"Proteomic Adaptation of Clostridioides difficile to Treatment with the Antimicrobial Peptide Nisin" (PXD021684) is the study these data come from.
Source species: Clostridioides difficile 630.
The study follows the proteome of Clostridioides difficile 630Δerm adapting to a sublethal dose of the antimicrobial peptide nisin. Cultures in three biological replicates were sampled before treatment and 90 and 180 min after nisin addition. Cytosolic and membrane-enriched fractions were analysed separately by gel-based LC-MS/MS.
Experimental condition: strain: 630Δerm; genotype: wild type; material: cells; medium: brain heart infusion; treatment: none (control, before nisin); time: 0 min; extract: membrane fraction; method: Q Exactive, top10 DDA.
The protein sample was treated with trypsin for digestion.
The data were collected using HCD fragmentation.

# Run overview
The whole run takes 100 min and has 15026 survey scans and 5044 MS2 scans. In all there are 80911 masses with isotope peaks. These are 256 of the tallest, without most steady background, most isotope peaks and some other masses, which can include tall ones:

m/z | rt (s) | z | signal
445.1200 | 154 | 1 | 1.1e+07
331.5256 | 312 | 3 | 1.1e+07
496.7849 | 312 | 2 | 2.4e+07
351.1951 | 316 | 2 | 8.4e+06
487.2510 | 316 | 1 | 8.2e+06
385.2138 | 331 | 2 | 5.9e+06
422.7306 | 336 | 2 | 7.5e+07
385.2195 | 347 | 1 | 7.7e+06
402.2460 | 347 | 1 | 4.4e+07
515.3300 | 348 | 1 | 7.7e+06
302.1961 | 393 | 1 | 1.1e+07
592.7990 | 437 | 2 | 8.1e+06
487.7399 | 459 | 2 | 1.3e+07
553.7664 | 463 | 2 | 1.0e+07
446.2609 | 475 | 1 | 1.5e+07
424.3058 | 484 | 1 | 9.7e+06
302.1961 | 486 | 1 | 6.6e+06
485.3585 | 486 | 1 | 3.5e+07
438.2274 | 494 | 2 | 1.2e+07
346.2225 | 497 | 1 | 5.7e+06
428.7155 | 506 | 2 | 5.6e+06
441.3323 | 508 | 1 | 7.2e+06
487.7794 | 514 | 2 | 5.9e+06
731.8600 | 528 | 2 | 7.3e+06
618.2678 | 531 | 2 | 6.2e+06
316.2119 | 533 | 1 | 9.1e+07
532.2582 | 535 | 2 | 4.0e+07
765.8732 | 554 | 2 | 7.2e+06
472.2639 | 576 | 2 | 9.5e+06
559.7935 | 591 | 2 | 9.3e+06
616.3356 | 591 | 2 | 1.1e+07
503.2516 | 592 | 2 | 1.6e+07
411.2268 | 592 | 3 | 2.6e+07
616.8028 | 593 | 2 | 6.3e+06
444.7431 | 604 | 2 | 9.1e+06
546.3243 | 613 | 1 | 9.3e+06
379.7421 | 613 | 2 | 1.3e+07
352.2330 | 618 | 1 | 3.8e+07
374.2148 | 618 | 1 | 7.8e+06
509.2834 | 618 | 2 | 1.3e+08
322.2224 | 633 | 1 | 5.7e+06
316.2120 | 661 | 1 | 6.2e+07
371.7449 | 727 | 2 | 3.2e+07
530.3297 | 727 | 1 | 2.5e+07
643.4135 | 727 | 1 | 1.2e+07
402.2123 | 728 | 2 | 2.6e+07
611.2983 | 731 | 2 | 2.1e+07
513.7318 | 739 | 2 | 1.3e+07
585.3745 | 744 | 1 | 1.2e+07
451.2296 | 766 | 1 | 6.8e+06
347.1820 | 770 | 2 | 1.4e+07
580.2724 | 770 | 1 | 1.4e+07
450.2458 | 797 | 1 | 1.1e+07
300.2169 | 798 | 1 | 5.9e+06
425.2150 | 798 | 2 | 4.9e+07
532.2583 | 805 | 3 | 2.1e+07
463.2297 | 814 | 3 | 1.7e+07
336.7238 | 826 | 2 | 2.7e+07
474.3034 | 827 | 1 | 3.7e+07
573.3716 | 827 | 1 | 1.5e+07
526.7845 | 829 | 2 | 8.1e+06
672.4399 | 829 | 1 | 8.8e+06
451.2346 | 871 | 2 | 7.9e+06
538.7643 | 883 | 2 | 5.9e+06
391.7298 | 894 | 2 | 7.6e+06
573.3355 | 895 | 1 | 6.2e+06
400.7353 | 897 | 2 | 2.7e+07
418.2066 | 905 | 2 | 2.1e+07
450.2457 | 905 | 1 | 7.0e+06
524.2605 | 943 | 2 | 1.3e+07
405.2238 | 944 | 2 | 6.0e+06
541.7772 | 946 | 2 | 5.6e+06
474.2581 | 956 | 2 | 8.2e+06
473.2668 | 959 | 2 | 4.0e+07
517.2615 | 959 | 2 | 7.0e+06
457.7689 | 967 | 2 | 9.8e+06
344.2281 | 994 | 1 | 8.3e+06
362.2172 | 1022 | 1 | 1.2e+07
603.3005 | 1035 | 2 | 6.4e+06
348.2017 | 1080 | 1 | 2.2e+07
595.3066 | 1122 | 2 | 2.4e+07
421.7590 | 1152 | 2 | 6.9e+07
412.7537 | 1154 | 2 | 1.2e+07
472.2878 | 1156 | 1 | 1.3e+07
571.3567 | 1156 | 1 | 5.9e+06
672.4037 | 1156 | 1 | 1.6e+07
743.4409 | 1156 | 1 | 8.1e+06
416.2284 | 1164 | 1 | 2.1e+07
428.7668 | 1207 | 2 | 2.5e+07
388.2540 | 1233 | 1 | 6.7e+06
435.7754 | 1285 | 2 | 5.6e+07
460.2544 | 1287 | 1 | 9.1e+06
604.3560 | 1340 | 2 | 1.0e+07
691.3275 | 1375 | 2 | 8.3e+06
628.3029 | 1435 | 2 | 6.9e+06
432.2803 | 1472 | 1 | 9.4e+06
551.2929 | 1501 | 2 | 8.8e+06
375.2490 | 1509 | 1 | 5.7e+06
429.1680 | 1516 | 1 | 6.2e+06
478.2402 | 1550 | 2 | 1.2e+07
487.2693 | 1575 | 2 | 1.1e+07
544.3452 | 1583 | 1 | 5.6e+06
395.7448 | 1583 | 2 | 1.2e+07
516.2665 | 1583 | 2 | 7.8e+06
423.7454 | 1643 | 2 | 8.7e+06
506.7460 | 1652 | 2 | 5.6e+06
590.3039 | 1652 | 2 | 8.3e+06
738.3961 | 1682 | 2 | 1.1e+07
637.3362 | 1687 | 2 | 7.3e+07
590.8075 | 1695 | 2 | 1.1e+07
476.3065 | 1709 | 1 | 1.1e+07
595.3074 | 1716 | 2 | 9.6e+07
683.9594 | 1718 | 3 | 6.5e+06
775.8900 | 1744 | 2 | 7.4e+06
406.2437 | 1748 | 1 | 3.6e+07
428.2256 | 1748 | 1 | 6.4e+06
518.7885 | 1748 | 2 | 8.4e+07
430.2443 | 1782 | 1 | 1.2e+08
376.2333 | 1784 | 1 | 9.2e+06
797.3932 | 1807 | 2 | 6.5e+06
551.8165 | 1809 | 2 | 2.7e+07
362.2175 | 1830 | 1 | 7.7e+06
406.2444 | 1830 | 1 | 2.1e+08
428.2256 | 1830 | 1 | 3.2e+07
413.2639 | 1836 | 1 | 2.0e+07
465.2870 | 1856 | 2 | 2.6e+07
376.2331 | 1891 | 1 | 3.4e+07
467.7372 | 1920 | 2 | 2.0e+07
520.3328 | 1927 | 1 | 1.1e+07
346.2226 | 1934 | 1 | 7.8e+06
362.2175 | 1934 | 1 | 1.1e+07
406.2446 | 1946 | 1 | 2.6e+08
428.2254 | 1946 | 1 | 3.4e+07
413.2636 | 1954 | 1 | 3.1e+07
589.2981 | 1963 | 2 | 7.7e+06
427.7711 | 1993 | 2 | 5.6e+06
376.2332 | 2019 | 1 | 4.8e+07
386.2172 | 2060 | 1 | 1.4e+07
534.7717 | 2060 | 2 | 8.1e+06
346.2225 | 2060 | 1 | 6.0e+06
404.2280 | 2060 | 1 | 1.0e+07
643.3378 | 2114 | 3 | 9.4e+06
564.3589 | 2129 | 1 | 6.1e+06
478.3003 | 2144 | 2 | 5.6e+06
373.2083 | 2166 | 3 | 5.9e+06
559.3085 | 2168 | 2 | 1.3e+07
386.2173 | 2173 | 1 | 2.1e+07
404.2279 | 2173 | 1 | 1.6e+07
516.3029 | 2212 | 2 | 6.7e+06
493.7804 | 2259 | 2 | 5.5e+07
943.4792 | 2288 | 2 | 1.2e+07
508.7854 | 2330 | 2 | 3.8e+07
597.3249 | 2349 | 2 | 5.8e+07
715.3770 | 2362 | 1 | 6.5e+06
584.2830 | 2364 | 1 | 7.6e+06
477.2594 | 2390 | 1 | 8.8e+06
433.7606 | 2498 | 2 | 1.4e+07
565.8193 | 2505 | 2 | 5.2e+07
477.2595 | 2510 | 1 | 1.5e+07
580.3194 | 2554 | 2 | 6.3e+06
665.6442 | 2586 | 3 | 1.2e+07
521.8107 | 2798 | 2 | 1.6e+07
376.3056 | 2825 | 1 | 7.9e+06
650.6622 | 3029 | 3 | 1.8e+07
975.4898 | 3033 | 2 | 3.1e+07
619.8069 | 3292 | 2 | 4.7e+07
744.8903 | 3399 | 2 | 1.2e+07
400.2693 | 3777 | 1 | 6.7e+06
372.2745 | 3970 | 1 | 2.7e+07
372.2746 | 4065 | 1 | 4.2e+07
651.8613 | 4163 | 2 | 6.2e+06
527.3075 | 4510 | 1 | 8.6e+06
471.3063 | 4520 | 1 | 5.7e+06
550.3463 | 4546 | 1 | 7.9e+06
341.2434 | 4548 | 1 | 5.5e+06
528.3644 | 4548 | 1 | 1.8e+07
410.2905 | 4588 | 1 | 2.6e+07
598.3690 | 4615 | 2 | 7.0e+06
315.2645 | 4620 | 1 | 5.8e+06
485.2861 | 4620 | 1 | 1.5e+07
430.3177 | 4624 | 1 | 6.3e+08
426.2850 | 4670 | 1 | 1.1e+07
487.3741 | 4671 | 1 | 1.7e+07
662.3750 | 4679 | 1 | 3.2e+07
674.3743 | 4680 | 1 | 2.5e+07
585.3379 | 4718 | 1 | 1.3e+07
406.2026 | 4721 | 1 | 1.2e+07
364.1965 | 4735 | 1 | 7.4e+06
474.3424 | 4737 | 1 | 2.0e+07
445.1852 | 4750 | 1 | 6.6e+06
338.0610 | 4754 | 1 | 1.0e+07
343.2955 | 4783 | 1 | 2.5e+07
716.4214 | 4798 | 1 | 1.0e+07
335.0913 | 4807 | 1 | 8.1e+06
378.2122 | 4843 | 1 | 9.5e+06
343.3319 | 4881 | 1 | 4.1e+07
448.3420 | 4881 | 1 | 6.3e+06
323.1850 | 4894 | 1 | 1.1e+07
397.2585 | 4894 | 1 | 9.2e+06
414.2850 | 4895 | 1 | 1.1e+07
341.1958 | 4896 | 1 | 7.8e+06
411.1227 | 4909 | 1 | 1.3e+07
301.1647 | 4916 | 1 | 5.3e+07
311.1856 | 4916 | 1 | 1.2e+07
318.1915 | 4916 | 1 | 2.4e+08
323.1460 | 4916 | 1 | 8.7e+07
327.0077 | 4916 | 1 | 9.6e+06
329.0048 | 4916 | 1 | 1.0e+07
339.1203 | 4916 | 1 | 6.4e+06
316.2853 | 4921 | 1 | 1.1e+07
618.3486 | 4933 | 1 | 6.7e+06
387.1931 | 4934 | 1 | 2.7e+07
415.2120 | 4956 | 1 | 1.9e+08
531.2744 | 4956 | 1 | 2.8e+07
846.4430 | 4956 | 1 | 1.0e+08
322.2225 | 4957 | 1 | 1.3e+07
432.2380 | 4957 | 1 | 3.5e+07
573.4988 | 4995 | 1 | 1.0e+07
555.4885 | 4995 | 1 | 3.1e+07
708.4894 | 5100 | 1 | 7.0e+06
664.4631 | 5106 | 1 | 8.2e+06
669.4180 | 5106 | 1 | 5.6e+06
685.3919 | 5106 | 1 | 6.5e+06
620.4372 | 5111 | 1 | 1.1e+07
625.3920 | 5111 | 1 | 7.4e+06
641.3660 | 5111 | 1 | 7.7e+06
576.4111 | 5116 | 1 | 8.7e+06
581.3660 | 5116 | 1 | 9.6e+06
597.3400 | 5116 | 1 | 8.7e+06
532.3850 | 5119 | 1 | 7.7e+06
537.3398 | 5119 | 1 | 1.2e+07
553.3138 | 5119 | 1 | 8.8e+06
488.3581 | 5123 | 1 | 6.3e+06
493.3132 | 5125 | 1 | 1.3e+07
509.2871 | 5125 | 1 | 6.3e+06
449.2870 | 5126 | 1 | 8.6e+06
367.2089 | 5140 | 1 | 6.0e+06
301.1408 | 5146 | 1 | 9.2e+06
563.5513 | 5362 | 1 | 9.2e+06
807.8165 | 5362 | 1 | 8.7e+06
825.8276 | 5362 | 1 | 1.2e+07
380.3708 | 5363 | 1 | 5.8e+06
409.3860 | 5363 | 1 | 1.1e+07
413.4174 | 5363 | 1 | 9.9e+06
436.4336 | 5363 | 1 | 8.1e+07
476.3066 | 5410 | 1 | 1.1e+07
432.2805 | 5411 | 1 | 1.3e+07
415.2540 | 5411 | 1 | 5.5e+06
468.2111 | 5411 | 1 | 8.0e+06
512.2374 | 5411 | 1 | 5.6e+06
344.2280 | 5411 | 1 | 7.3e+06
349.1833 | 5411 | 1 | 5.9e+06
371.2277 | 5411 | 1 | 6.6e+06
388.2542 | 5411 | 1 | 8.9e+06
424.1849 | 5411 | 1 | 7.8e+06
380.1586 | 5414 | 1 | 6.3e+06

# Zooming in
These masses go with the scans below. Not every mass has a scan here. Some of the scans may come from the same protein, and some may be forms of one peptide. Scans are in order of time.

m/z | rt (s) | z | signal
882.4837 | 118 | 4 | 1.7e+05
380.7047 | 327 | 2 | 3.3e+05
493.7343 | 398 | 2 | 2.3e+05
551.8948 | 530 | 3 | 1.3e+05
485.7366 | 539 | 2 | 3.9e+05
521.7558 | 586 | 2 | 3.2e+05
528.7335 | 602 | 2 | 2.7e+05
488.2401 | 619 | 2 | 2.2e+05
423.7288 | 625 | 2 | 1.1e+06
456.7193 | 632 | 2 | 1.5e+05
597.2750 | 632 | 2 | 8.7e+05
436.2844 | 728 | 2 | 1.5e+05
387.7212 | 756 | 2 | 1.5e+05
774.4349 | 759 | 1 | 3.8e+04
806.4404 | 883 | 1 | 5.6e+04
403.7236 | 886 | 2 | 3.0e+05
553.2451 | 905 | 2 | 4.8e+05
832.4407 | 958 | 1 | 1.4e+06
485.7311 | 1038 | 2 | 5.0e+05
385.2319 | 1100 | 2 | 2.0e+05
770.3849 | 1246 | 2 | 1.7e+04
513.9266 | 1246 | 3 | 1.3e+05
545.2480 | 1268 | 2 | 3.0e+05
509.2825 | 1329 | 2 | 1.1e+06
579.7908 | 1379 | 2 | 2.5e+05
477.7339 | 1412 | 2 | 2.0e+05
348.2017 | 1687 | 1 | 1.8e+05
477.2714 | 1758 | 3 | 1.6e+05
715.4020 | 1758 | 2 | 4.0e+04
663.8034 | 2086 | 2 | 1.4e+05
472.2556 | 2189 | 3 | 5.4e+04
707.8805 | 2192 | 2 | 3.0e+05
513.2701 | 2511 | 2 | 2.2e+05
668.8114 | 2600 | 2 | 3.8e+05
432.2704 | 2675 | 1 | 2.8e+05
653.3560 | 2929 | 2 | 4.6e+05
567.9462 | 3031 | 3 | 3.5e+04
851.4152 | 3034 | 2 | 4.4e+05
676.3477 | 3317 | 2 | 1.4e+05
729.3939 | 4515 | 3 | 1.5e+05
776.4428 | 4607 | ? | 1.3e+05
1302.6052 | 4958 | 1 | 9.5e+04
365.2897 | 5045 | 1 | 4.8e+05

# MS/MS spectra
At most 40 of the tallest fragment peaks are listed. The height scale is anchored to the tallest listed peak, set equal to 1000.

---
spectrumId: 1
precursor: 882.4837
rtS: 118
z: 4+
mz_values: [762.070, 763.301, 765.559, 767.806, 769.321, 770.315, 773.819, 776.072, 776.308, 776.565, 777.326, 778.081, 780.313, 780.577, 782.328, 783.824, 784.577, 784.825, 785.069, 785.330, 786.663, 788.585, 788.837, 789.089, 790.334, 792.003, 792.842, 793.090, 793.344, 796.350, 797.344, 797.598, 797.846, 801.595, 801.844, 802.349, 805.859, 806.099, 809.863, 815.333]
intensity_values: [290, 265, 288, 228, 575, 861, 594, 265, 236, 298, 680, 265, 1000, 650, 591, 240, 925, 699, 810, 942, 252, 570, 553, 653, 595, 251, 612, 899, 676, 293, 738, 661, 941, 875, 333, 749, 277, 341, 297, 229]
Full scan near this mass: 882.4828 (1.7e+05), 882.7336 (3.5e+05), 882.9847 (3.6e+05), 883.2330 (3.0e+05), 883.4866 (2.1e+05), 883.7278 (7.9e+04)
Interpretation: no peptide assigned

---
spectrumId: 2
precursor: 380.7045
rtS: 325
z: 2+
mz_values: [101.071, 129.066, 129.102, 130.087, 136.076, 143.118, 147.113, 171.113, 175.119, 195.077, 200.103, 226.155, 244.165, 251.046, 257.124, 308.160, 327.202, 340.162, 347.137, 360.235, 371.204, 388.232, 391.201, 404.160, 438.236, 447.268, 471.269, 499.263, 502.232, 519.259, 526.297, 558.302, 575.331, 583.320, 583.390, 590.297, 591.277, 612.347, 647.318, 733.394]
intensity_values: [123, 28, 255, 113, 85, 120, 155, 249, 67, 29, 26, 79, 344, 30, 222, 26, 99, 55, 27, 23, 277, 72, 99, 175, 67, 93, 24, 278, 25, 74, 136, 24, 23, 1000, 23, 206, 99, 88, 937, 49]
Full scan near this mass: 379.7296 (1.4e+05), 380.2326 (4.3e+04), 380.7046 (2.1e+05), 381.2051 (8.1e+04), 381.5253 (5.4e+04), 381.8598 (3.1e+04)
Interpretation: IGAQM[+15.9949]PK [99%]
From: ATP-dependent zinc metalloprotease FtsH (ftsH1, Q187D7)
Assigned peaks:
immonium Q: 101.071
y1-H2O: 129.102
y1-NH3: 130.087
a2: 143.118
y1: 147.113
b2: 171.113
y2-H2O: 226.155
y2: 244.165
internal GAQ: 257.124
y3-CH4SO: 327.202
internal AQM[+15.9949]: 347.137
y3: 391.201
internal GAQM[+15.9949]: 404.160
y4-NH3: 502.232
y4: 519.259
y5-CH4SO: 526.297
y6-CH4SO: 583.320
y5: 590.297
y6: 647.318

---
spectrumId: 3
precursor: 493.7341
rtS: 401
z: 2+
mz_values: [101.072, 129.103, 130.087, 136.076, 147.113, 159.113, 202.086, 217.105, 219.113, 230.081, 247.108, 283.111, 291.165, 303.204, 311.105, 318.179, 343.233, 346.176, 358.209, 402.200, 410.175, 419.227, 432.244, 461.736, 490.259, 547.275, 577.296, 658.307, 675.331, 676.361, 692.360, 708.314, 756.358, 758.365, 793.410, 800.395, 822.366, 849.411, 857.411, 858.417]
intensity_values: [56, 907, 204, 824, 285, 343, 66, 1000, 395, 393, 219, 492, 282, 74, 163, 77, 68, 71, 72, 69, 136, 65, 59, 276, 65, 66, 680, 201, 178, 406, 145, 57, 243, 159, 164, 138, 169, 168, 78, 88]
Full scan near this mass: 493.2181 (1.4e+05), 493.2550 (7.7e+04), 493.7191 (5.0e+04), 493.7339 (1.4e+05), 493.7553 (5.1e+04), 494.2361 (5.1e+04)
Interpretation: M[+15.9949]YVSAQSGK [99%]
From: ATP-dependent zinc metalloprotease FtsH (ftsH1, Q187D7)
Assigned peaks:
immonium Q: 101.072
y1-H2O: 129.103
y1-NH3: 130.087
immonium Y: 136.076
y1: 147.113
b2-CH4SO: 247.108
a2: 283.111
y3: 291.165
b2: 311.105
b3-CH4SO: 346.176
y4-NH3: 402.200
b3: 410.175
y4: 419.227
precursor-CH4SO^2: 461.736
y5: 490.259
y6: 577.296
y7: 676.361

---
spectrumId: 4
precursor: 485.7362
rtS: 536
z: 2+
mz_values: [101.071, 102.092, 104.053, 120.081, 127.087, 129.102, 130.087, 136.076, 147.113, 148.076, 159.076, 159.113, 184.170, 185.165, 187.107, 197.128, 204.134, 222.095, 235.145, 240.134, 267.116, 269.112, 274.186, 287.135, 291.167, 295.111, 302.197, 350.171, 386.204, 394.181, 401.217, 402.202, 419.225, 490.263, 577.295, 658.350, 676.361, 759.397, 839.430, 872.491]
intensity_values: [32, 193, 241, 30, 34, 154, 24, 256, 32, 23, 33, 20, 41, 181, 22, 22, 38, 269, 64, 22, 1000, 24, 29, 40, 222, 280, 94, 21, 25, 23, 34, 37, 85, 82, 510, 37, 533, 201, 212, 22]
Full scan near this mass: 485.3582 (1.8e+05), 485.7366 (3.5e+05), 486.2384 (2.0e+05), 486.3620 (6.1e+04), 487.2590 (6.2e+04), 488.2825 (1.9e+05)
Compared with scan 3, the neutral mass is about 16.00 Da lighter. Shared peaks include scan 3's y1, y3, y4, y5, y6 and y7. Shifted by that mass: scan 3's b2 to 295.111, b3 to 394.181.
Interpretation: MYVSAQSGK [99%]
From: ATP-dependent zinc metalloprotease FtsH (ftsH1, Q187D7)
Assigned peaks:
immonium Q: 101.071
immonium M: 104.053
y1-H2O: 129.102
y1-NH3: 130.087
immonium Y: 136.076
y1: 147.113
internal SA: 159.076
y2-NH3: 187.107
y2: 204.134
a2: 267.116
internal SAQ: 287.135
y3: 291.167
b2: 295.111
internal YVS: 350.171
internal VSAQ: 386.204
b3: 394.181
y4-H2O: 401.217
y4-NH3: 402.202
y4: 419.225
y5: 490.263
y6: 577.295
y7-H2O: 658.350
y7: 676.361
y8: 839.430

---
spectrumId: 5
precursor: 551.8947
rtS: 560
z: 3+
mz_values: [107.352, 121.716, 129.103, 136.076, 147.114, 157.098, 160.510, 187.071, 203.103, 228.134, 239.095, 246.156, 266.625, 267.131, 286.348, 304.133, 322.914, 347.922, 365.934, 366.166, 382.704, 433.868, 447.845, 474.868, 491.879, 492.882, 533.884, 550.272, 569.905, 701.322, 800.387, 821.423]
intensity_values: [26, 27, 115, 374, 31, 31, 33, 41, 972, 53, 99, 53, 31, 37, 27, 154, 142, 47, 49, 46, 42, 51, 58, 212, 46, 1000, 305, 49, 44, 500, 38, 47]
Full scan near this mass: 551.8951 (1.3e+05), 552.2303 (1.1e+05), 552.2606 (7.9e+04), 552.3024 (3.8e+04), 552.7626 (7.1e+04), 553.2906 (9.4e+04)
Interpretation: unidentified

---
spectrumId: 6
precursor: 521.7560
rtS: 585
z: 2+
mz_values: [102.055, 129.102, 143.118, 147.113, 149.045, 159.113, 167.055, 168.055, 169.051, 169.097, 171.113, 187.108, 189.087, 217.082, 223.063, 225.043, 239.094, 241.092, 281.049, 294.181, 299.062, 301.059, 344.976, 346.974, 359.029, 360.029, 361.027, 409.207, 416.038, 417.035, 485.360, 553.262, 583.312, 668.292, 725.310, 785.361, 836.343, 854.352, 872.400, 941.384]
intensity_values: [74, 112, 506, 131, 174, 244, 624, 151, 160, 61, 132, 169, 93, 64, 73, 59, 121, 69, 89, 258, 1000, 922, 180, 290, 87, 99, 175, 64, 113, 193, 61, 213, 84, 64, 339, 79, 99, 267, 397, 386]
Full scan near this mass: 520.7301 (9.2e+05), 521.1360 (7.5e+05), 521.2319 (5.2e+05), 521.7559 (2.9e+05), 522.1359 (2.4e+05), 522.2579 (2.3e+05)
Interpretation: AVSSDYSSVK [90%]
From: Penicillin-binding protein with a N-terminal TonB-box (CD630_11480, Q18B08)
Assigned peaks:
y1-H2O: 129.102
a2: 143.118
y1: 147.113
b2: 171.113
y5: 583.312
y7: 785.361
y8: 872.400

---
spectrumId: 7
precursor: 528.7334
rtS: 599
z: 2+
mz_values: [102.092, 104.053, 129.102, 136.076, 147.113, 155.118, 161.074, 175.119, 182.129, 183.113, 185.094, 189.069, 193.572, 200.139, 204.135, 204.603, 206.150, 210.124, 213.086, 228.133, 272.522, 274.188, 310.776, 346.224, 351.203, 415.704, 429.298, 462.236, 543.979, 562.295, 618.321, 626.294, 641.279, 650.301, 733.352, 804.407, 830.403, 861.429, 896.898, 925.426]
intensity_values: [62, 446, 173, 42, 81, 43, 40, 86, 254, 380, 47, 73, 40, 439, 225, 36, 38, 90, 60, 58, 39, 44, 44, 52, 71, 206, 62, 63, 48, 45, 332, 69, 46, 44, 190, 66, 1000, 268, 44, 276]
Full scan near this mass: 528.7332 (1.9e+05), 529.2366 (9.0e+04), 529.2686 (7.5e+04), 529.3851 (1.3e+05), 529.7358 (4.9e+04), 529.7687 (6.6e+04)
Interpretation: MGGNAM[+15.9949]QFGK [99%]
From: ATP-dependent zinc metalloprotease FtsH (ftsH1, Q187D7)
Assigned peaks:
immonium M: 104.053
y1-H2O: 129.102
y1: 147.113
a2: 161.074
b2: 189.069
y2: 204.135
y3: 351.203
y4-NH3: 462.236
y5: 626.294
y8-CH4SO: 804.407
y9-CH4SO: 861.429
y9: 925.426

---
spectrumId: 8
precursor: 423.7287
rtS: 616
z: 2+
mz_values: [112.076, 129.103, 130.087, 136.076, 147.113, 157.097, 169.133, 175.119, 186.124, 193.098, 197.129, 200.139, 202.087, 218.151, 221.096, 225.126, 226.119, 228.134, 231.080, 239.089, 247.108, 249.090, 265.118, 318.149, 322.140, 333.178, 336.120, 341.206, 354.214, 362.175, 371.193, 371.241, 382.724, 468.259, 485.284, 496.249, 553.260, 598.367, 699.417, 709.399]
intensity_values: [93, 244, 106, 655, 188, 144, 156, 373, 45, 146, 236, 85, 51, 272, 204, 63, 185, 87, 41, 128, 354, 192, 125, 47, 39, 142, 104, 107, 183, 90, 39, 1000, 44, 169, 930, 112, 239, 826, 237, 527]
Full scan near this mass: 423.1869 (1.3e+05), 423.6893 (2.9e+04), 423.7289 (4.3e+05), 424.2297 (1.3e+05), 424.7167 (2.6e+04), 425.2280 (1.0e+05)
Interpretation: M[+15.9949]TLNPVR [99%]
From: Membrane-associated peptidase, M25 family (CD630_12940, Q18BF8)
Assigned peaks:
internal PV-CO: 169.133
y1: 175.119
internal PV: 197.129
internal LN-CO: 200.139
a2: 221.096
internal LN: 228.134
b2-H2O: 231.080
b2: 249.090
y6-H2O^2: 341.206
y3-NH3: 354.214
b3: 362.175
y3: 371.241
y4-NH3: 468.259
y4: 485.284
y5: 598.367
y6: 699.417

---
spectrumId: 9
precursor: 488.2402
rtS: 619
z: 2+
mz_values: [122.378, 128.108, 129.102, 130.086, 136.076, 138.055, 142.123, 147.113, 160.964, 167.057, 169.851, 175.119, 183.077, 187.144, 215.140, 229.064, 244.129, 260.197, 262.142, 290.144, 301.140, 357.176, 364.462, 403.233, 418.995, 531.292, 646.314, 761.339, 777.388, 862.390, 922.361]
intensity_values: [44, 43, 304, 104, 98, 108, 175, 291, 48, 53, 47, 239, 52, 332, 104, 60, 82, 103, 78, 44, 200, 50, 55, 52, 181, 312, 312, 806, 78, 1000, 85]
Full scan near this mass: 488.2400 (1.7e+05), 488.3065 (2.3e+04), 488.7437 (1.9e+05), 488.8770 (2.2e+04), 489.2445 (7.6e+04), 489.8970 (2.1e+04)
Interpretation: ITDDQIDR [99%]
From: Penicillin-binding protein with a N-terminal TonB-box (CD630_11480, Q18B08)
Assigned peaks:
y1: 175.119
a2: 187.144
b2: 215.140
y2: 290.144
internal DQI: 357.176
y3: 403.233
y4: 531.292
y5: 646.314
y6: 761.339
y7: 862.390

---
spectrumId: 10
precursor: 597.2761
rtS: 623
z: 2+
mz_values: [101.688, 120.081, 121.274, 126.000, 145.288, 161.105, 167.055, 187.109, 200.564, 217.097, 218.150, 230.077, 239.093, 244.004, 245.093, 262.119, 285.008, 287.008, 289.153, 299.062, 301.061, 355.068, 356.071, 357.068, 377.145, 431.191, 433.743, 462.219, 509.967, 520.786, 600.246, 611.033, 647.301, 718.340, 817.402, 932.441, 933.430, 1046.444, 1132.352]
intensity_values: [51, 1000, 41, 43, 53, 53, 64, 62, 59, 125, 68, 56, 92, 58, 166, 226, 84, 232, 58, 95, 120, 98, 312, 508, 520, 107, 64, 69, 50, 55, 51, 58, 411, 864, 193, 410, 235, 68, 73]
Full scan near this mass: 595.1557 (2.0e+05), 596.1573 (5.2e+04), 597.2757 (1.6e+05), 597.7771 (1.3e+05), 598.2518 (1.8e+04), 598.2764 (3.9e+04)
Interpretation: FNDVAGQDEAK [99%]
From: ATP-dependent zinc metalloprotease FtsH (ftsH1, Q187D7)
Assigned peaks:
immonium F: 120.081
y2: 218.150
internal ND: 230.077
b2-NH3: 245.093
b2: 262.119
b3: 377.145
y4: 462.219
y6: 647.301
y7: 718.340
y8: 817.402
y9: 932.441

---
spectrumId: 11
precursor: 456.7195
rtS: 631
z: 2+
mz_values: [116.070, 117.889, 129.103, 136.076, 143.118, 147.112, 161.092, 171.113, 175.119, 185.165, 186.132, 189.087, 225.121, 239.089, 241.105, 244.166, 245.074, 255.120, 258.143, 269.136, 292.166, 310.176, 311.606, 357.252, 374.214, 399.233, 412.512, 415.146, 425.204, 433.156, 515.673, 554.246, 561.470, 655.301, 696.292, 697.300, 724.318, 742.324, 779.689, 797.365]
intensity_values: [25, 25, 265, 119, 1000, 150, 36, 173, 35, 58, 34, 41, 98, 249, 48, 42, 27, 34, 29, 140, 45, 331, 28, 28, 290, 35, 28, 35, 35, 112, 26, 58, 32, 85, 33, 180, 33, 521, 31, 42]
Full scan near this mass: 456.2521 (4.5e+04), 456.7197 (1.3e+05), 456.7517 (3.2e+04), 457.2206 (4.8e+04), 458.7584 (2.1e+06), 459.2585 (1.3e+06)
Interpretation: GISTEDYK [99%]
From: Penicillin-binding protein with a N-terminal TonB-box (CD630_11480, Q18B08)
Assigned peaks:
y1-H2O: 129.103
immonium Y: 136.076
a2: 143.118
y1: 147.112
internal ST-CO: 161.092
b2: 171.113
internal ST: 189.087
internal ED: 245.074
b3: 258.143
y2-H2O: 292.166
y2: 310.176
y3: 425.204
internal STED: 433.156
y4: 554.246
y5: 655.301
y6-H2O: 724.318
y6: 742.324

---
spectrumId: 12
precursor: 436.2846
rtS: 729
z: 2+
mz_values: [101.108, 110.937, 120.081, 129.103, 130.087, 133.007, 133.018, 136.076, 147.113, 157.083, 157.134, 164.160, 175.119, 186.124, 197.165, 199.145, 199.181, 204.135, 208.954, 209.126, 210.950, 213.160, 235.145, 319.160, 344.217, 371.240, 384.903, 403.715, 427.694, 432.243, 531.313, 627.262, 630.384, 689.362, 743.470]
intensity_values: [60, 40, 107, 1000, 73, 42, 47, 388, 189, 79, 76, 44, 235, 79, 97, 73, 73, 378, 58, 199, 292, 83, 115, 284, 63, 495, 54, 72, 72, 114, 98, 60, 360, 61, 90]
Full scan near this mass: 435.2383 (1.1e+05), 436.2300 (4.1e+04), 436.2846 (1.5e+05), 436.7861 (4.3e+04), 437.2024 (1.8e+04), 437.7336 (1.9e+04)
Interpretation: KIVVIDGK [99%]
From: Cardiolipin synthase (cls1, Q180Q2)
Assigned peaks:
a1: 101.108
y1-H2O: 129.103
y1-NH3: 130.087
y1: 147.113
y2-H2O: 186.124
y2: 204.135
y3: 319.160
y4: 432.243
y5: 531.313
y6: 630.384
y7: 743.470

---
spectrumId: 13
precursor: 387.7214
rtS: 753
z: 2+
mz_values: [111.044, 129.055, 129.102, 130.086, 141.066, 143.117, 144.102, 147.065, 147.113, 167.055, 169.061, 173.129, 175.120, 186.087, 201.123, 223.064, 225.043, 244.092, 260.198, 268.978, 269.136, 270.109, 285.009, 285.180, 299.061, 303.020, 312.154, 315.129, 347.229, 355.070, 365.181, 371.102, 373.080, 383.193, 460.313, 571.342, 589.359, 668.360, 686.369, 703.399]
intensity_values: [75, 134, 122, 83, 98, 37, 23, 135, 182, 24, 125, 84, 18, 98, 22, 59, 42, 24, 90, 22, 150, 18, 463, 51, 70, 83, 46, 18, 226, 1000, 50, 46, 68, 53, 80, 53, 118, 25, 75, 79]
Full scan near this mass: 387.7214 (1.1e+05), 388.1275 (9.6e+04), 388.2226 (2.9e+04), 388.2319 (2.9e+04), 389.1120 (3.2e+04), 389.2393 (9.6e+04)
Interpretation: ANEISLK [98%]
From: Penicillin-binding protein with a N-terminal TonB-box (CD630_11480, Q18B08)
Assigned peaks:
y1-H2O: 129.102
y1-NH3: 130.086
y1: 147.113
b2-NH3: 169.061
b2: 186.087
y2: 260.198
b3: 315.129
y3: 347.229
y4: 460.313
y5-H2O: 571.342
y5: 589.359
y6-NH3: 686.369
y6: 703.399

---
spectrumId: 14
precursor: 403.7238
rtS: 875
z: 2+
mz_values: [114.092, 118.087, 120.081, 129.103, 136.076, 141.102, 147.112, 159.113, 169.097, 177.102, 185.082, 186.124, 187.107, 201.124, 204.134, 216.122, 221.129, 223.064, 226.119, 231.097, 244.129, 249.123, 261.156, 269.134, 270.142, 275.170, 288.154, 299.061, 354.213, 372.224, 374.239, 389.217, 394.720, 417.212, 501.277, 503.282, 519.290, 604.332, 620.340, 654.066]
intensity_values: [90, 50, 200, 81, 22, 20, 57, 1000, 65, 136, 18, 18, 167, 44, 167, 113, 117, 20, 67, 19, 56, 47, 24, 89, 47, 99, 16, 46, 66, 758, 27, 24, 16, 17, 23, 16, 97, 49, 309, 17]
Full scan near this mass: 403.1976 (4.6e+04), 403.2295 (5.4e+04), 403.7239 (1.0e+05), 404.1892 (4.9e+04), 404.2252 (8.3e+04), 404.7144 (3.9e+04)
Interpretation: SVTFPAGK [99%]
From: ATP synthase protein I (ATP synthase F0 sector subunit I) (atpI2, Q180X3)
Assigned peaks:
immonium F: 120.081
y1-H2O: 129.103
y1: 147.112
a2: 159.113
b2-H2O: 169.097
y2-H2O: 186.124
b2: 187.107
internal VT: 201.124
y2: 204.134
internal TF-CO: 221.129
internal PAG: 226.119
internal TF: 249.123
b3-H2O: 270.142
y3: 275.170
b3: 288.154
y4-H2O: 354.213
y4: 372.224
precursor-H2O^2: 394.720
b4-H2O: 417.212
y5: 519.290
y6: 620.340

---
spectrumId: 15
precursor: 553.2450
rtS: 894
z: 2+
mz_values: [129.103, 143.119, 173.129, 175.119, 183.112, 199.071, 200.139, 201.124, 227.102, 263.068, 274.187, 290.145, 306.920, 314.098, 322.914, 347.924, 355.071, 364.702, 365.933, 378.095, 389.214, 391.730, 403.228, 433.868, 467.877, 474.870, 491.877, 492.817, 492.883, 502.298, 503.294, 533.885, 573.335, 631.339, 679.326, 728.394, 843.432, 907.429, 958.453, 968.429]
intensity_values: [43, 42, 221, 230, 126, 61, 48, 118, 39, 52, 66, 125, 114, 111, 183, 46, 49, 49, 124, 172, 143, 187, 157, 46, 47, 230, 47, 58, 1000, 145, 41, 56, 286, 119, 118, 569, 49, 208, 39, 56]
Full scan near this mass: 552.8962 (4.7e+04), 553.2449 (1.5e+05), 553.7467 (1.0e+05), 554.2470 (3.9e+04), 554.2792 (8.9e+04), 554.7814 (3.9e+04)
Interpretation: M[+15.9949]DDPELVDR [99%]
From: ATP-dependent zinc metalloprotease FtsH (ftsH1, Q187D7)
Assigned peaks:
y1: 175.119
b2-CH4SO: 199.071
b2: 263.068
y2: 290.145
b3-CH4SO: 314.098
y6^2: 364.702
b3: 378.095
y3: 389.214
y4: 502.298
y5: 631.339
y6: 728.394
y7: 843.432
y8: 958.453

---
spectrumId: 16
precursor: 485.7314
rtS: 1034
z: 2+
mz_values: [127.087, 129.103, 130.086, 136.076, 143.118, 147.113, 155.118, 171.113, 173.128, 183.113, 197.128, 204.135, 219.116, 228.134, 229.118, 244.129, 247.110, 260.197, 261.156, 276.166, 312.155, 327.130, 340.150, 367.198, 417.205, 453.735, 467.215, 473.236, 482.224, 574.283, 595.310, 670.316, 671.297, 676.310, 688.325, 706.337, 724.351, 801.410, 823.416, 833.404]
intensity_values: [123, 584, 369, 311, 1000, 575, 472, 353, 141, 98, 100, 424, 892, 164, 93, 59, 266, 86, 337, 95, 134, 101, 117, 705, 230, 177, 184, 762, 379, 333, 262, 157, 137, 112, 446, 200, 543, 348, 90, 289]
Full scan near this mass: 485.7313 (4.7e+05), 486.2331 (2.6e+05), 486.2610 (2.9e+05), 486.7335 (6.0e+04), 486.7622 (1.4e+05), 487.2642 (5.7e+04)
Interpretation: M[+15.9949]VEIDYGK [99%]
From: ATP-dependent zinc metalloprotease FtsH (ftsH1, Q187D7)
Assigned peaks:
y1-H2O: 129.103
y1-NH3: 130.086
immonium Y: 136.076
y1: 147.113
b2-CH4SO: 183.113
y2: 204.135
a2: 219.116
internal VE: 229.118
b2: 247.110
b3-CH4SO: 312.155
y3: 367.198
precursor-CH4SO^2: 453.735
y4: 482.224
y5: 595.310
y6-H2O: 706.337
y6: 724.351
y7: 823.416
Further peaks fit a co-eluting peptide: GILNTPDNK (2+, m/z 486.26): b2 171.113, y2 261.156, y4 473.236, y5 574.283, y6 688.325, y7 801.410

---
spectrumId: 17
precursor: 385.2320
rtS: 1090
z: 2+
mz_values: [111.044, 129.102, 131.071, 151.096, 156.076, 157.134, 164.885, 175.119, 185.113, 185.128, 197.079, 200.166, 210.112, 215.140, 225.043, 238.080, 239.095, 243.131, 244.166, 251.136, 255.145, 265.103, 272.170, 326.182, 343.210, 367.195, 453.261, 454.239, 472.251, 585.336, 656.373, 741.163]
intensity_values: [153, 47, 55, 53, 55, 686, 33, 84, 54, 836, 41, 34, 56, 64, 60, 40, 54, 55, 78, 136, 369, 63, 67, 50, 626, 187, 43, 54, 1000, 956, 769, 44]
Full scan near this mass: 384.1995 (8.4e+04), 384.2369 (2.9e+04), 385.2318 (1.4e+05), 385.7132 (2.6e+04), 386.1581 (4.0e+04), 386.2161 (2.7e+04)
Interpretation: LAIEAPR [99%]
From: Penicillin-binding protein with a N-terminal TonB-box (CD630_11480, Q18B08)
Assigned peaks:
a2: 157.134
y1: 175.119
b2: 185.128
y2-NH3: 255.145
y2: 272.170
y3-NH3: 326.182
y3: 343.210
y4-H2O: 454.239
y4: 472.251
y5: 585.336
y6: 656.373

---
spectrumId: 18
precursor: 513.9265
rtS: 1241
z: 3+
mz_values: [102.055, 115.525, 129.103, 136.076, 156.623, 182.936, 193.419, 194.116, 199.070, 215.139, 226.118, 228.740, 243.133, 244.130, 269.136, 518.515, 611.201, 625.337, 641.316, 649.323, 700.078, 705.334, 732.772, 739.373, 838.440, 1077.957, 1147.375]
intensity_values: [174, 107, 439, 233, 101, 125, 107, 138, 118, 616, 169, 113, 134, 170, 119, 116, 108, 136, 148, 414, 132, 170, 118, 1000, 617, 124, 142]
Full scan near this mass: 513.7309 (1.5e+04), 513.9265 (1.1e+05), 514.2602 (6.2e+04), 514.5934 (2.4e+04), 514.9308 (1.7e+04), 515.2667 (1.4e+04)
Interpretation: LEDTDKVNSSYLR [90%]
From: Penicillin-binding protein with a N-terminal TonB-box (CD630_11480, Q18B08)
Assigned peaks:
immonium E: 102.055
immonium Y: 136.076
a2: 215.139
b2: 243.133
internal DK: 244.130
y11^2: 649.323
y12-NH3^2: 705.334
y6: 739.373
y7: 838.440

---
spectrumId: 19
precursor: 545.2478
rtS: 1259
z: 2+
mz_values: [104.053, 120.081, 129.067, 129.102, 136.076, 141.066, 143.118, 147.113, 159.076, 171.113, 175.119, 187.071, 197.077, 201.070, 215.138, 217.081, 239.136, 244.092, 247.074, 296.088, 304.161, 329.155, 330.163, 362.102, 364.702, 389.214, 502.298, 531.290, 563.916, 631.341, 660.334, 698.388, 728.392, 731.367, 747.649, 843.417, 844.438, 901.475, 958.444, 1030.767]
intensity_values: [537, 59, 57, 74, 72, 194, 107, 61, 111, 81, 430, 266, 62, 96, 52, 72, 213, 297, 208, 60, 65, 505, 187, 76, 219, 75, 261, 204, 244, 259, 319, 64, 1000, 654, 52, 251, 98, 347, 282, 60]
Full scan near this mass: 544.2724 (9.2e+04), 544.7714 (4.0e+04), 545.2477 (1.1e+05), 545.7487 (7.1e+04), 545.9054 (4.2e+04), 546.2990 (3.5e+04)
Compared with scan 15, this peptide measures about 15.99 Da lighter. The peaks in common include that scan's y1, y3, y4, y5, y6, y6^2, y7 and y8. Shifted by that mass: scan 15's b2 to 247.074, b3 to 362.102.
Interpretation: MDDPELVDR [99%]
From: ATP-dependent zinc metalloprotease FtsH (ftsH1, Q187D7)
Assigned peaks:
immonium M: 104.053
y1: 175.119
b2: 247.074
b3: 362.102
y6^2: 364.702
y3: 389.214
y4: 502.298
y5: 631.341
y6: 728.392
y7: 843.417
y8: 958.444

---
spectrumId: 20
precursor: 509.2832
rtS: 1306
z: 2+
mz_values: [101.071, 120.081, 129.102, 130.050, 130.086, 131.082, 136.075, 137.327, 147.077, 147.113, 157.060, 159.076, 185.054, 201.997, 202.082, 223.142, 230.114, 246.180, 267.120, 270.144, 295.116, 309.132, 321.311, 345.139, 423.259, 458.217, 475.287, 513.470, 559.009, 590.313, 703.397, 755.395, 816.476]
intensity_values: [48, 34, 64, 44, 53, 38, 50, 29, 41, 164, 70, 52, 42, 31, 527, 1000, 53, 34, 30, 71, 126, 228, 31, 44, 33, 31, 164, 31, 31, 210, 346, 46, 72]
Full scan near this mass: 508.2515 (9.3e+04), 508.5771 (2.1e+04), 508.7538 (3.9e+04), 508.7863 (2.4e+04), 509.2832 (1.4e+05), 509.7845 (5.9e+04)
Interpretation: SNILDTQVK [99%]
From: Cardiolipin synthase (cls1, Q180Q2)
Assigned peaks:
immonium Q: 101.071
y1-H2O: 129.102
y1-NH3: 130.086
y1: 147.113
b2-NH3: 185.054
b2: 202.082
internal TQ: 230.114
y2: 246.180
internal DTQ: 345.139
y4: 475.287
y5: 590.313
y6: 703.397
y7: 816.476

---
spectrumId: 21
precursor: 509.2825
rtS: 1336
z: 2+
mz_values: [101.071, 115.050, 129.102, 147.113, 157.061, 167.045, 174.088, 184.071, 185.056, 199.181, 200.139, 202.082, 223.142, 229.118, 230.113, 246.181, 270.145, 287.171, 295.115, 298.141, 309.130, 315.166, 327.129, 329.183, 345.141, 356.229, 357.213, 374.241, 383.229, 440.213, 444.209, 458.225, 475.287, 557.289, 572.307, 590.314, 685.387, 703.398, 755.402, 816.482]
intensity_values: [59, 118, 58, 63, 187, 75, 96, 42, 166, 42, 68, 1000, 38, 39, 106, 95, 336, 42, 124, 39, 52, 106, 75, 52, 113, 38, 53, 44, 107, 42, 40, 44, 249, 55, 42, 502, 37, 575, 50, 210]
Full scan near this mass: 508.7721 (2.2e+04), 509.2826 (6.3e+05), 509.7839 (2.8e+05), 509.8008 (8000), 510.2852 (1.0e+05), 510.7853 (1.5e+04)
Same precursor as scan 20. Shared peaks include that scan's b2, y1, y2, y4, y5, y6 and y7.
Interpretation: SNILDTQVK [99%]
From: Cardiolipin synthase (cls1, Q180Q2)
Assigned peaks:
immonium Q: 101.071
y1-H2O: 129.102
y1: 147.113
a2: 174.088
b2-H2O: 184.071
b2-NH3: 185.056
b2: 202.082
internal LD: 229.118
internal TQ: 230.113
y2: 246.181
a3: 287.171
b3-NH3: 298.141
b3: 315.166
internal DTQ-H2O: 327.129
internal TQV: 329.183
internal DTQ: 345.141
y3-H2O: 356.229
y3-NH3: 357.213
y3: 374.241
internal DTQV: 444.209
internal LDTQ: 458.225
y4: 475.287
y5-H2O: 572.307
y5: 590.314
y6-H2O: 685.387
y6: 703.398
y7: 816.482

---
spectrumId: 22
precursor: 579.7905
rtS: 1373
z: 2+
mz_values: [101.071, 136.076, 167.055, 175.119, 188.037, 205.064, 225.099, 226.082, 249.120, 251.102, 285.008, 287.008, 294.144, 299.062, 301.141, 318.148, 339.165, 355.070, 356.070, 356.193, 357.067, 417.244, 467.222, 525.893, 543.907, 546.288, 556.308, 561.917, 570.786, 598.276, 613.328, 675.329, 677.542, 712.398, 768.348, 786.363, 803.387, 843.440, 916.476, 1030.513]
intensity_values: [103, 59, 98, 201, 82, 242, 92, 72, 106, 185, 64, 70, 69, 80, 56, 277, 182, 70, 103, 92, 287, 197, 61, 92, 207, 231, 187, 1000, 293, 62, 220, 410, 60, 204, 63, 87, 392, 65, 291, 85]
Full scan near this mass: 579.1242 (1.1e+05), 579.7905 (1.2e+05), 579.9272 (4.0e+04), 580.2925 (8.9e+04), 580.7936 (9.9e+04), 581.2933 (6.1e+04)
Interpretation: QNLQEELER [99%]
From: ABC-type transport system,nitrate/sulfonate/taurine ATP-binding protein (CD630_23610, Q185N2)
Assigned peaks:
a1: 101.071
y1: 175.119
b2-H2O: 225.099
b2-NH3: 226.082
b3-NH3: 339.165
b3: 356.193
y3: 417.244
b4-NH3: 467.222
y4: 546.288
precursor-H2O^2: 570.786
y5: 675.329
y6-NH3: 786.363
y6: 803.387
y7: 916.476
y8: 1030.513

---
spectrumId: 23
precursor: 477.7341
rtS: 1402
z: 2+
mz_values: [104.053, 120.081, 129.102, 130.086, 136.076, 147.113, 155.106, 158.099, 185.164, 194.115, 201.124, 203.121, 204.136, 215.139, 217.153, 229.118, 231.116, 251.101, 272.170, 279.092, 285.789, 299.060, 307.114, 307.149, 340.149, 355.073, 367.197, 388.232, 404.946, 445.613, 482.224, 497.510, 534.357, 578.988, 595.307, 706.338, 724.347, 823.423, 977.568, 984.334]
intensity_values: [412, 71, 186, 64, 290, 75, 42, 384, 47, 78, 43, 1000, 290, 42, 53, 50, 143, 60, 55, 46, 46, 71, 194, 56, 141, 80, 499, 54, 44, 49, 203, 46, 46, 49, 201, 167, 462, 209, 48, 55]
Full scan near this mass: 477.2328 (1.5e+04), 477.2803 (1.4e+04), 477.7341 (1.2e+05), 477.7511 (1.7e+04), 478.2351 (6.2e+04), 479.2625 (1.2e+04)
Compared with scan 16, this peptide measures about 15.99 Da lighter. Recurring here: scan 16's y1, y2, y3, y4, y5, y6 and y7. Moved by the same mass: that scan's b2 to 231.116.
Interpretation: MVEIDYGK [99%]
From: ATP-dependent zinc metalloprotease FtsH (ftsH1, Q187D7)
Assigned peaks:
immonium M: 104.053
y1-H2O: 129.102
y1-NH3: 130.086
immonium Y: 136.076
y1: 147.113
internal VE-CO: 201.124
a2: 203.121
y2: 204.136
internal VE: 229.118
b2: 231.116
y3: 367.197
y4: 482.224
y5: 595.307
y6-H2O: 706.338
y6: 724.347
y7: 823.423

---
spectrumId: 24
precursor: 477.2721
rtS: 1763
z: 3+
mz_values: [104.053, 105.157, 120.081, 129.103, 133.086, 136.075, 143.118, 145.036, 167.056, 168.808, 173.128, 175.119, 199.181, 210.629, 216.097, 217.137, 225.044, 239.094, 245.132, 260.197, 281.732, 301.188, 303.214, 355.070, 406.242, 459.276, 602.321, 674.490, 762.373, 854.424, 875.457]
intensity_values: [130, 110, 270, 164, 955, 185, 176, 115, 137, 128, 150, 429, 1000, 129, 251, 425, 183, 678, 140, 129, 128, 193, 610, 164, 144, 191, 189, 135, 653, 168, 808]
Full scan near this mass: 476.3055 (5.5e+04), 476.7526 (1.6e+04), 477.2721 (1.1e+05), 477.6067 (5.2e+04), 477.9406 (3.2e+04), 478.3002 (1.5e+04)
Interpretation: LISAGILSQEDKR [90%]
From: Penicillin-binding protein with a N-terminal TonB-box (CD630_11480, Q18B08)
Assigned peaks:
y1: 175.119
a2: 199.181
internal SAG: 216.097
y2: 303.214
y11^2: 602.321
y6: 762.373
y7: 875.457

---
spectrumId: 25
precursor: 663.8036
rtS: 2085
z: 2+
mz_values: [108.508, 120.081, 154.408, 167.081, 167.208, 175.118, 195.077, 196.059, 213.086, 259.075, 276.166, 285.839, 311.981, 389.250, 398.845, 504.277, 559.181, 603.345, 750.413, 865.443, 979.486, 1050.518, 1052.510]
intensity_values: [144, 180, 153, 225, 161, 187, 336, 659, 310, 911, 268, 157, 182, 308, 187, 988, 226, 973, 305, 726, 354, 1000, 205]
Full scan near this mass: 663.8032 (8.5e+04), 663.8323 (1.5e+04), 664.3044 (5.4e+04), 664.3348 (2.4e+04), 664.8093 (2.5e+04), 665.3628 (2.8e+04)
Interpretation: EM[+15.9949]ANDFVDITR [99%]
From: Penicillin-binding protein with a N-terminal TonB-box (CD630_11480, Q18B08)
Assigned peaks:
immonium F: 120.081
y1: 175.118
b2-CH4SO: 213.086
b2-H2O: 259.075
y2: 276.166
y3: 389.250
y4: 504.277
b5-H2O: 559.181
y5: 603.345
y6: 750.413
y7: 865.443
y8: 979.486
y9: 1050.518

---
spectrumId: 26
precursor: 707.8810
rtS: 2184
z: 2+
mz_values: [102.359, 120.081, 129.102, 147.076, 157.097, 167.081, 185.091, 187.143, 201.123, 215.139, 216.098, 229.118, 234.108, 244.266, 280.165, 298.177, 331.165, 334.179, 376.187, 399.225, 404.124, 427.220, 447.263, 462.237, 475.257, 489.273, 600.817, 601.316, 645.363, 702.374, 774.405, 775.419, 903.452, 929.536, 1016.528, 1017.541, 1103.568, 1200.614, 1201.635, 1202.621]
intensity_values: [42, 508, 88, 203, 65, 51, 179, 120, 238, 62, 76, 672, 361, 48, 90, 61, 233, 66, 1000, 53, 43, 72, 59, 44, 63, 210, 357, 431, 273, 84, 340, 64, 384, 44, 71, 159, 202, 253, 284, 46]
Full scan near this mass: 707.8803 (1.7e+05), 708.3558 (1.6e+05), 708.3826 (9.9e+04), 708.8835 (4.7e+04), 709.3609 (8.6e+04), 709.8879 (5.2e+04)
Interpretation: LTPSIEEGVGGLSR [99%]
From: DUF1700 domain-containing protein (CD630_13460, Q18BK7)
Assigned peaks:
a2: 187.143
b2: 215.139
internal PSI-H2O: 280.165
internal PSI: 298.177
b4: 399.225
internal PSIE: 427.220
y5: 489.273
y12^2: 600.817
y12^2 iso1: 601.316
y7: 645.363
y8: 774.405
y9: 903.452
y10: 1016.528
y11: 1103.568
y12: 1200.614

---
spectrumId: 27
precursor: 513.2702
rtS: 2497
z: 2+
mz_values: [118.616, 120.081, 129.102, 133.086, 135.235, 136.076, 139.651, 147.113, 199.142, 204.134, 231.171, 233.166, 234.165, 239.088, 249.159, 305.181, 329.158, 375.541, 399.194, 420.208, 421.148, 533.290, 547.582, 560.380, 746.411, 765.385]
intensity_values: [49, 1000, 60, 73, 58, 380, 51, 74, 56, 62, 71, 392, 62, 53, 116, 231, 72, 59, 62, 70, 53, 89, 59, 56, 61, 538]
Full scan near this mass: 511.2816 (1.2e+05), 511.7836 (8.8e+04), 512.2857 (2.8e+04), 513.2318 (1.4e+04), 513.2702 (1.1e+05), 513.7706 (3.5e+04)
Interpretation: FLTMLDTGK [99%]
From: ATP-dependent zinc metalloprotease FtsH (ftsH1, Q187D7)
Assigned peaks:
immonium F: 120.081
y1-H2O: 129.102
y1: 147.113
y2: 204.134
a2: 233.166
y3: 305.181
y4: 420.208
y5: 533.290
y7: 765.385

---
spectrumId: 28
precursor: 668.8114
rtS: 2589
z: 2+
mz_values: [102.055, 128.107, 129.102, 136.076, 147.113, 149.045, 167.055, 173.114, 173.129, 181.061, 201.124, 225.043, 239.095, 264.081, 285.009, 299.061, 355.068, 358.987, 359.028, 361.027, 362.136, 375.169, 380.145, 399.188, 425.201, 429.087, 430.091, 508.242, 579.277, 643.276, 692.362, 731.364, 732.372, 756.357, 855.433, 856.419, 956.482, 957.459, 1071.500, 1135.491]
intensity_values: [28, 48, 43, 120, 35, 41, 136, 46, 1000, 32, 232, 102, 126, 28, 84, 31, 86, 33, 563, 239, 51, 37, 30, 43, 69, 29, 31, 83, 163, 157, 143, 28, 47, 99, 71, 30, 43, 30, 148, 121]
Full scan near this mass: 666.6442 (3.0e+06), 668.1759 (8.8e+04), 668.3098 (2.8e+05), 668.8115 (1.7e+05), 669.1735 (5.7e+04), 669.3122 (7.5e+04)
Interpretation: unknown

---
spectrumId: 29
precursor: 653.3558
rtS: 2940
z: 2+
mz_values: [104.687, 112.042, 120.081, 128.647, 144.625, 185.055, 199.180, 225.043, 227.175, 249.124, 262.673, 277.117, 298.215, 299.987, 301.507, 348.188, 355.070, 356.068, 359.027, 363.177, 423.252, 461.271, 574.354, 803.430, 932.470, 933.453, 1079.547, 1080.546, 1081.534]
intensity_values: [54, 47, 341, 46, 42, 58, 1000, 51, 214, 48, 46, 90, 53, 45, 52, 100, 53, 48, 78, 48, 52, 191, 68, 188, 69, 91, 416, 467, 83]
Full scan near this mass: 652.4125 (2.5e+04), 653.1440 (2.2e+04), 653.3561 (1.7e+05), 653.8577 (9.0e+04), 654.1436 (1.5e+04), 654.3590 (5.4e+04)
Interpretation: IIFENDILNSK [99%]
From: Cardiolipin synthase (cls1, Q180Q2)
Assigned peaks:
immonium F: 120.081
a2: 199.180
b2: 227.175
internal FE-CO: 249.124
internal FE: 277.117
y3: 348.188
y4: 461.271
y5: 574.354
y7: 803.430
y8: 932.470
y9: 1079.547
y9 iso1: 1080.546

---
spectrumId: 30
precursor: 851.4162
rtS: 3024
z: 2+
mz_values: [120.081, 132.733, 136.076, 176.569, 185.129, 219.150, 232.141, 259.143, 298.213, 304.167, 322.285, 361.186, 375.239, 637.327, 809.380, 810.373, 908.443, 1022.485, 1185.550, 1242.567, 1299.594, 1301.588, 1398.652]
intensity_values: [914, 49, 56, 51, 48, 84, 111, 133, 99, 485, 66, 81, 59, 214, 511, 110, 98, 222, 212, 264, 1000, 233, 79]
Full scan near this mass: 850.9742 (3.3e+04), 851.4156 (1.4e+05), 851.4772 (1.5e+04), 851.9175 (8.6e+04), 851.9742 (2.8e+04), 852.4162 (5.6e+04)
Interpretation: VGFVGGYNVGDEYLGR [99%]
From: Cardiolipin synthase (cls1, Q180Q2)
Assigned peaks:
immonium F: 120.081
immonium Y: 136.076
y2: 232.141
b3: 304.167
internal GFVG: 361.186
y5: 637.327
y7: 809.380
y8: 908.443
y9: 1022.485
y10: 1185.550
y11: 1242.567
y12: 1299.594
y13: 1398.652

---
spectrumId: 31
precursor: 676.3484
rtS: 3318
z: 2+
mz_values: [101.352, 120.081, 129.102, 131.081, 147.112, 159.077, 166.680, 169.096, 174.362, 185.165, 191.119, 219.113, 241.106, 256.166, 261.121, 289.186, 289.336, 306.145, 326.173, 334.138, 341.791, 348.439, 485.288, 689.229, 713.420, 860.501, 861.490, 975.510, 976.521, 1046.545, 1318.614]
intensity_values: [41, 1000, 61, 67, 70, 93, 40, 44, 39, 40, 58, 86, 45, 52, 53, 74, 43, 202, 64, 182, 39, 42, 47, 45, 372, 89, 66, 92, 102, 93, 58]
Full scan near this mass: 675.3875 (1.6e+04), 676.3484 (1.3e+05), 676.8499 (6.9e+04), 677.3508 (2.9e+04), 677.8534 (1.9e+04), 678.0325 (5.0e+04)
Interpretation: SAFADFPIDVAAK [99%]
From: Penicillin-binding protein with a N-terminal TonB-box (CD630_11480, Q18B08)
Assigned peaks:
immonium F: 120.081
y1-H2O: 129.102
a2: 131.081
y1: 147.112
b2: 159.077
internal AF-CO: 191.119
internal AF: 219.113
y3: 289.186
b3: 306.145
internal PID: 326.173
internal FAD: 334.138
y7: 713.420
y8: 860.501
y9: 975.510
y9 iso1: 976.521
y10: 1046.545

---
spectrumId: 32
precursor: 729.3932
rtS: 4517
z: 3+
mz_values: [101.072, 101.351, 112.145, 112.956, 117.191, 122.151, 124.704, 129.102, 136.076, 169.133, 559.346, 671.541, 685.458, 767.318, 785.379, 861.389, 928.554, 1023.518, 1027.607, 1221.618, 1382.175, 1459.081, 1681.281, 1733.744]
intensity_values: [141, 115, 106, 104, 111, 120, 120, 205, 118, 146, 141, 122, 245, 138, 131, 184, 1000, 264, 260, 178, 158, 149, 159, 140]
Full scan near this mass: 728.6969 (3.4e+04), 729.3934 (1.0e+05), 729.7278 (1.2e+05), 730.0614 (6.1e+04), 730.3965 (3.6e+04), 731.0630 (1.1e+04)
Interpretation: STSGASGAELANIVNEAALLAVK [60%]
From: ATP-dependent zinc metalloprotease FtsH (ftsH1, Q187D7), if the peptide is right
Assigned peaks:
y1-H2O: 129.102
y7: 685.458
b10: 861.389
y9: 928.554
y10: 1027.607

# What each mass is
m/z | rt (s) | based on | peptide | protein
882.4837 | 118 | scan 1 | no label | -
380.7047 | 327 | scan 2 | IGAQM[+15.9949]PK | ftsH1
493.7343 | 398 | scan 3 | M[+15.9949]YVSAQSGK | ftsH1
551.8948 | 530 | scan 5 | no label | -
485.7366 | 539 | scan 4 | MYVSAQSGK | ftsH1
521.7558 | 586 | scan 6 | AVSSDYSSVK | Penicillin-binding protein with a N-terminal TonB-box (Q18B08)
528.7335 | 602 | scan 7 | MGGNAM[+15.9949]QFGK | ftsH1
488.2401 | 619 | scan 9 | ITDDQIDR | Penicillin-binding protein with a N-terminal TonB-box (Q18B08)
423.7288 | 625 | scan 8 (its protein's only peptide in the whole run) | M[+15.9949]TLNPVR | Membrane-associated peptidase, M25 family (Q18BF8) (rests on one peptide)
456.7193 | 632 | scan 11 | GISTEDYK | Penicillin-binding protein with a N-terminal TonB-box (Q18B08)
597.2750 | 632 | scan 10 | FNDVAGQDEAK | ftsH1
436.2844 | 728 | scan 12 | KIVVIDGK | cls1
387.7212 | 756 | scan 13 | ANEISLK | Penicillin-binding protein with a N-terminal TonB-box (Q18B08)
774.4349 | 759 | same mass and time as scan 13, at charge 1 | ANEISLK | Penicillin-binding protein with a N-terminal TonB-box (Q18B08)
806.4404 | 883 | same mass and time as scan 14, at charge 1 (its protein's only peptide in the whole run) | SVTFPAGK | atpI2 (rests on one peptide)
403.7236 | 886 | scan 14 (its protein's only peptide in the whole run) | SVTFPAGK | atpI2 (rests on one peptide)
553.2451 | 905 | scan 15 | M[+15.9949]DDPELVDR | ftsH1
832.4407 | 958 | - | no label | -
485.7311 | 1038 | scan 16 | M[+15.9949]VEIDYGK | ftsH1
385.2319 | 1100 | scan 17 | LAIEAPR | Penicillin-binding protein with a N-terminal TonB-box (Q18B08)
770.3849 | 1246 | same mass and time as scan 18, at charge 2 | LEDTDKVNSSYLR | Penicillin-binding protein with a N-terminal TonB-box (Q18B08)
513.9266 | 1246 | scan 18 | LEDTDKVNSSYLR | Penicillin-binding protein with a N-terminal TonB-box (Q18B08)
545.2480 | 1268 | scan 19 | MDDPELVDR | ftsH1
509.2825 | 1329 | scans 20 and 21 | SNILDTQVK | cls1
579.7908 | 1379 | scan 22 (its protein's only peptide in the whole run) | QNLQEELER | ABC-type transport system,nitrate/sulfonate/taurine ATP-binding protein (Q185N2) (rests on one peptide)
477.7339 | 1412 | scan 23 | MVEIDYGK | ftsH1
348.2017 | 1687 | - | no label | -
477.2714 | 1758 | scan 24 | LISAGILSQEDKR | Penicillin-binding protein with a N-terminal TonB-box (Q18B08)
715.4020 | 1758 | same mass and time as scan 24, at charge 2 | LISAGILSQEDKR | Penicillin-binding protein with a N-terminal TonB-box (Q18B08)
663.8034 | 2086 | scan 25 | EM[+15.9949]ANDFVDITR | Penicillin-binding protein with a N-terminal TonB-box (Q18B08)
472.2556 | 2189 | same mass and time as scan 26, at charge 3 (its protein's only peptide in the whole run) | LTPSIEEGVGGLSR | DUF1700 domain-containing protein (Q18BK7) (rests on one peptide)
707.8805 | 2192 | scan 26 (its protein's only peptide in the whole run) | LTPSIEEGVGGLSR | DUF1700 domain-containing protein (Q18BK7) (rests on one peptide)
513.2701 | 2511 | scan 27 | FLTMLDTGK | ftsH1
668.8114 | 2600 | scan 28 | no label | -
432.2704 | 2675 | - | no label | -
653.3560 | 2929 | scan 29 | IIFENDILNSK | cls1
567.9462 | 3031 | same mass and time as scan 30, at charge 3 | VGFVGGYNVGDEYLGR | cls1
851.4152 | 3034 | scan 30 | VGFVGGYNVGDEYLGR | cls1
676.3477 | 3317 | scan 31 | SAFADFPIDVAAK | Penicillin-binding protein with a N-terminal TonB-box (Q18B08)
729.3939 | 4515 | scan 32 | STSGASGAELANIVNEAALLAVK (uncertain) | ftsH1, if the peptide is right
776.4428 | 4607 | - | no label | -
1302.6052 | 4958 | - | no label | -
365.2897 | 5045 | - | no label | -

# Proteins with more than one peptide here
- Scans 2, 3, 4, 7, 10, 15, 16, 19, 23 and 27: 7 peptides of ATP-dependent zinc metalloprotease FtsH (ftsH1, Q187D7). These scans cover residues 38-54, 83-91, 139-148, 153-161, 163-173 and 192-198 of its 605 residues. Scan 32 may belong here too.
- Scans 6, 9, 11, 13, 17, 18, 24, 25 and 31: 9 peptides of Penicillin-binding protein with a N-terminal TonB-box (CD630_11480, Q18B08). These scans cover residues 51-57, 95-101, 160-172, 456-463, 626-636, 740-749, 785-797, 882-894 and 904-911 of its 992 residues.
- Scans 12, 20, 21, 29 and 30: 4 peptides of Cardiolipin synthase (cls1, Q180Q2). These scans cover residues 84-92, 230-253 and 455-465 of its 493 residues.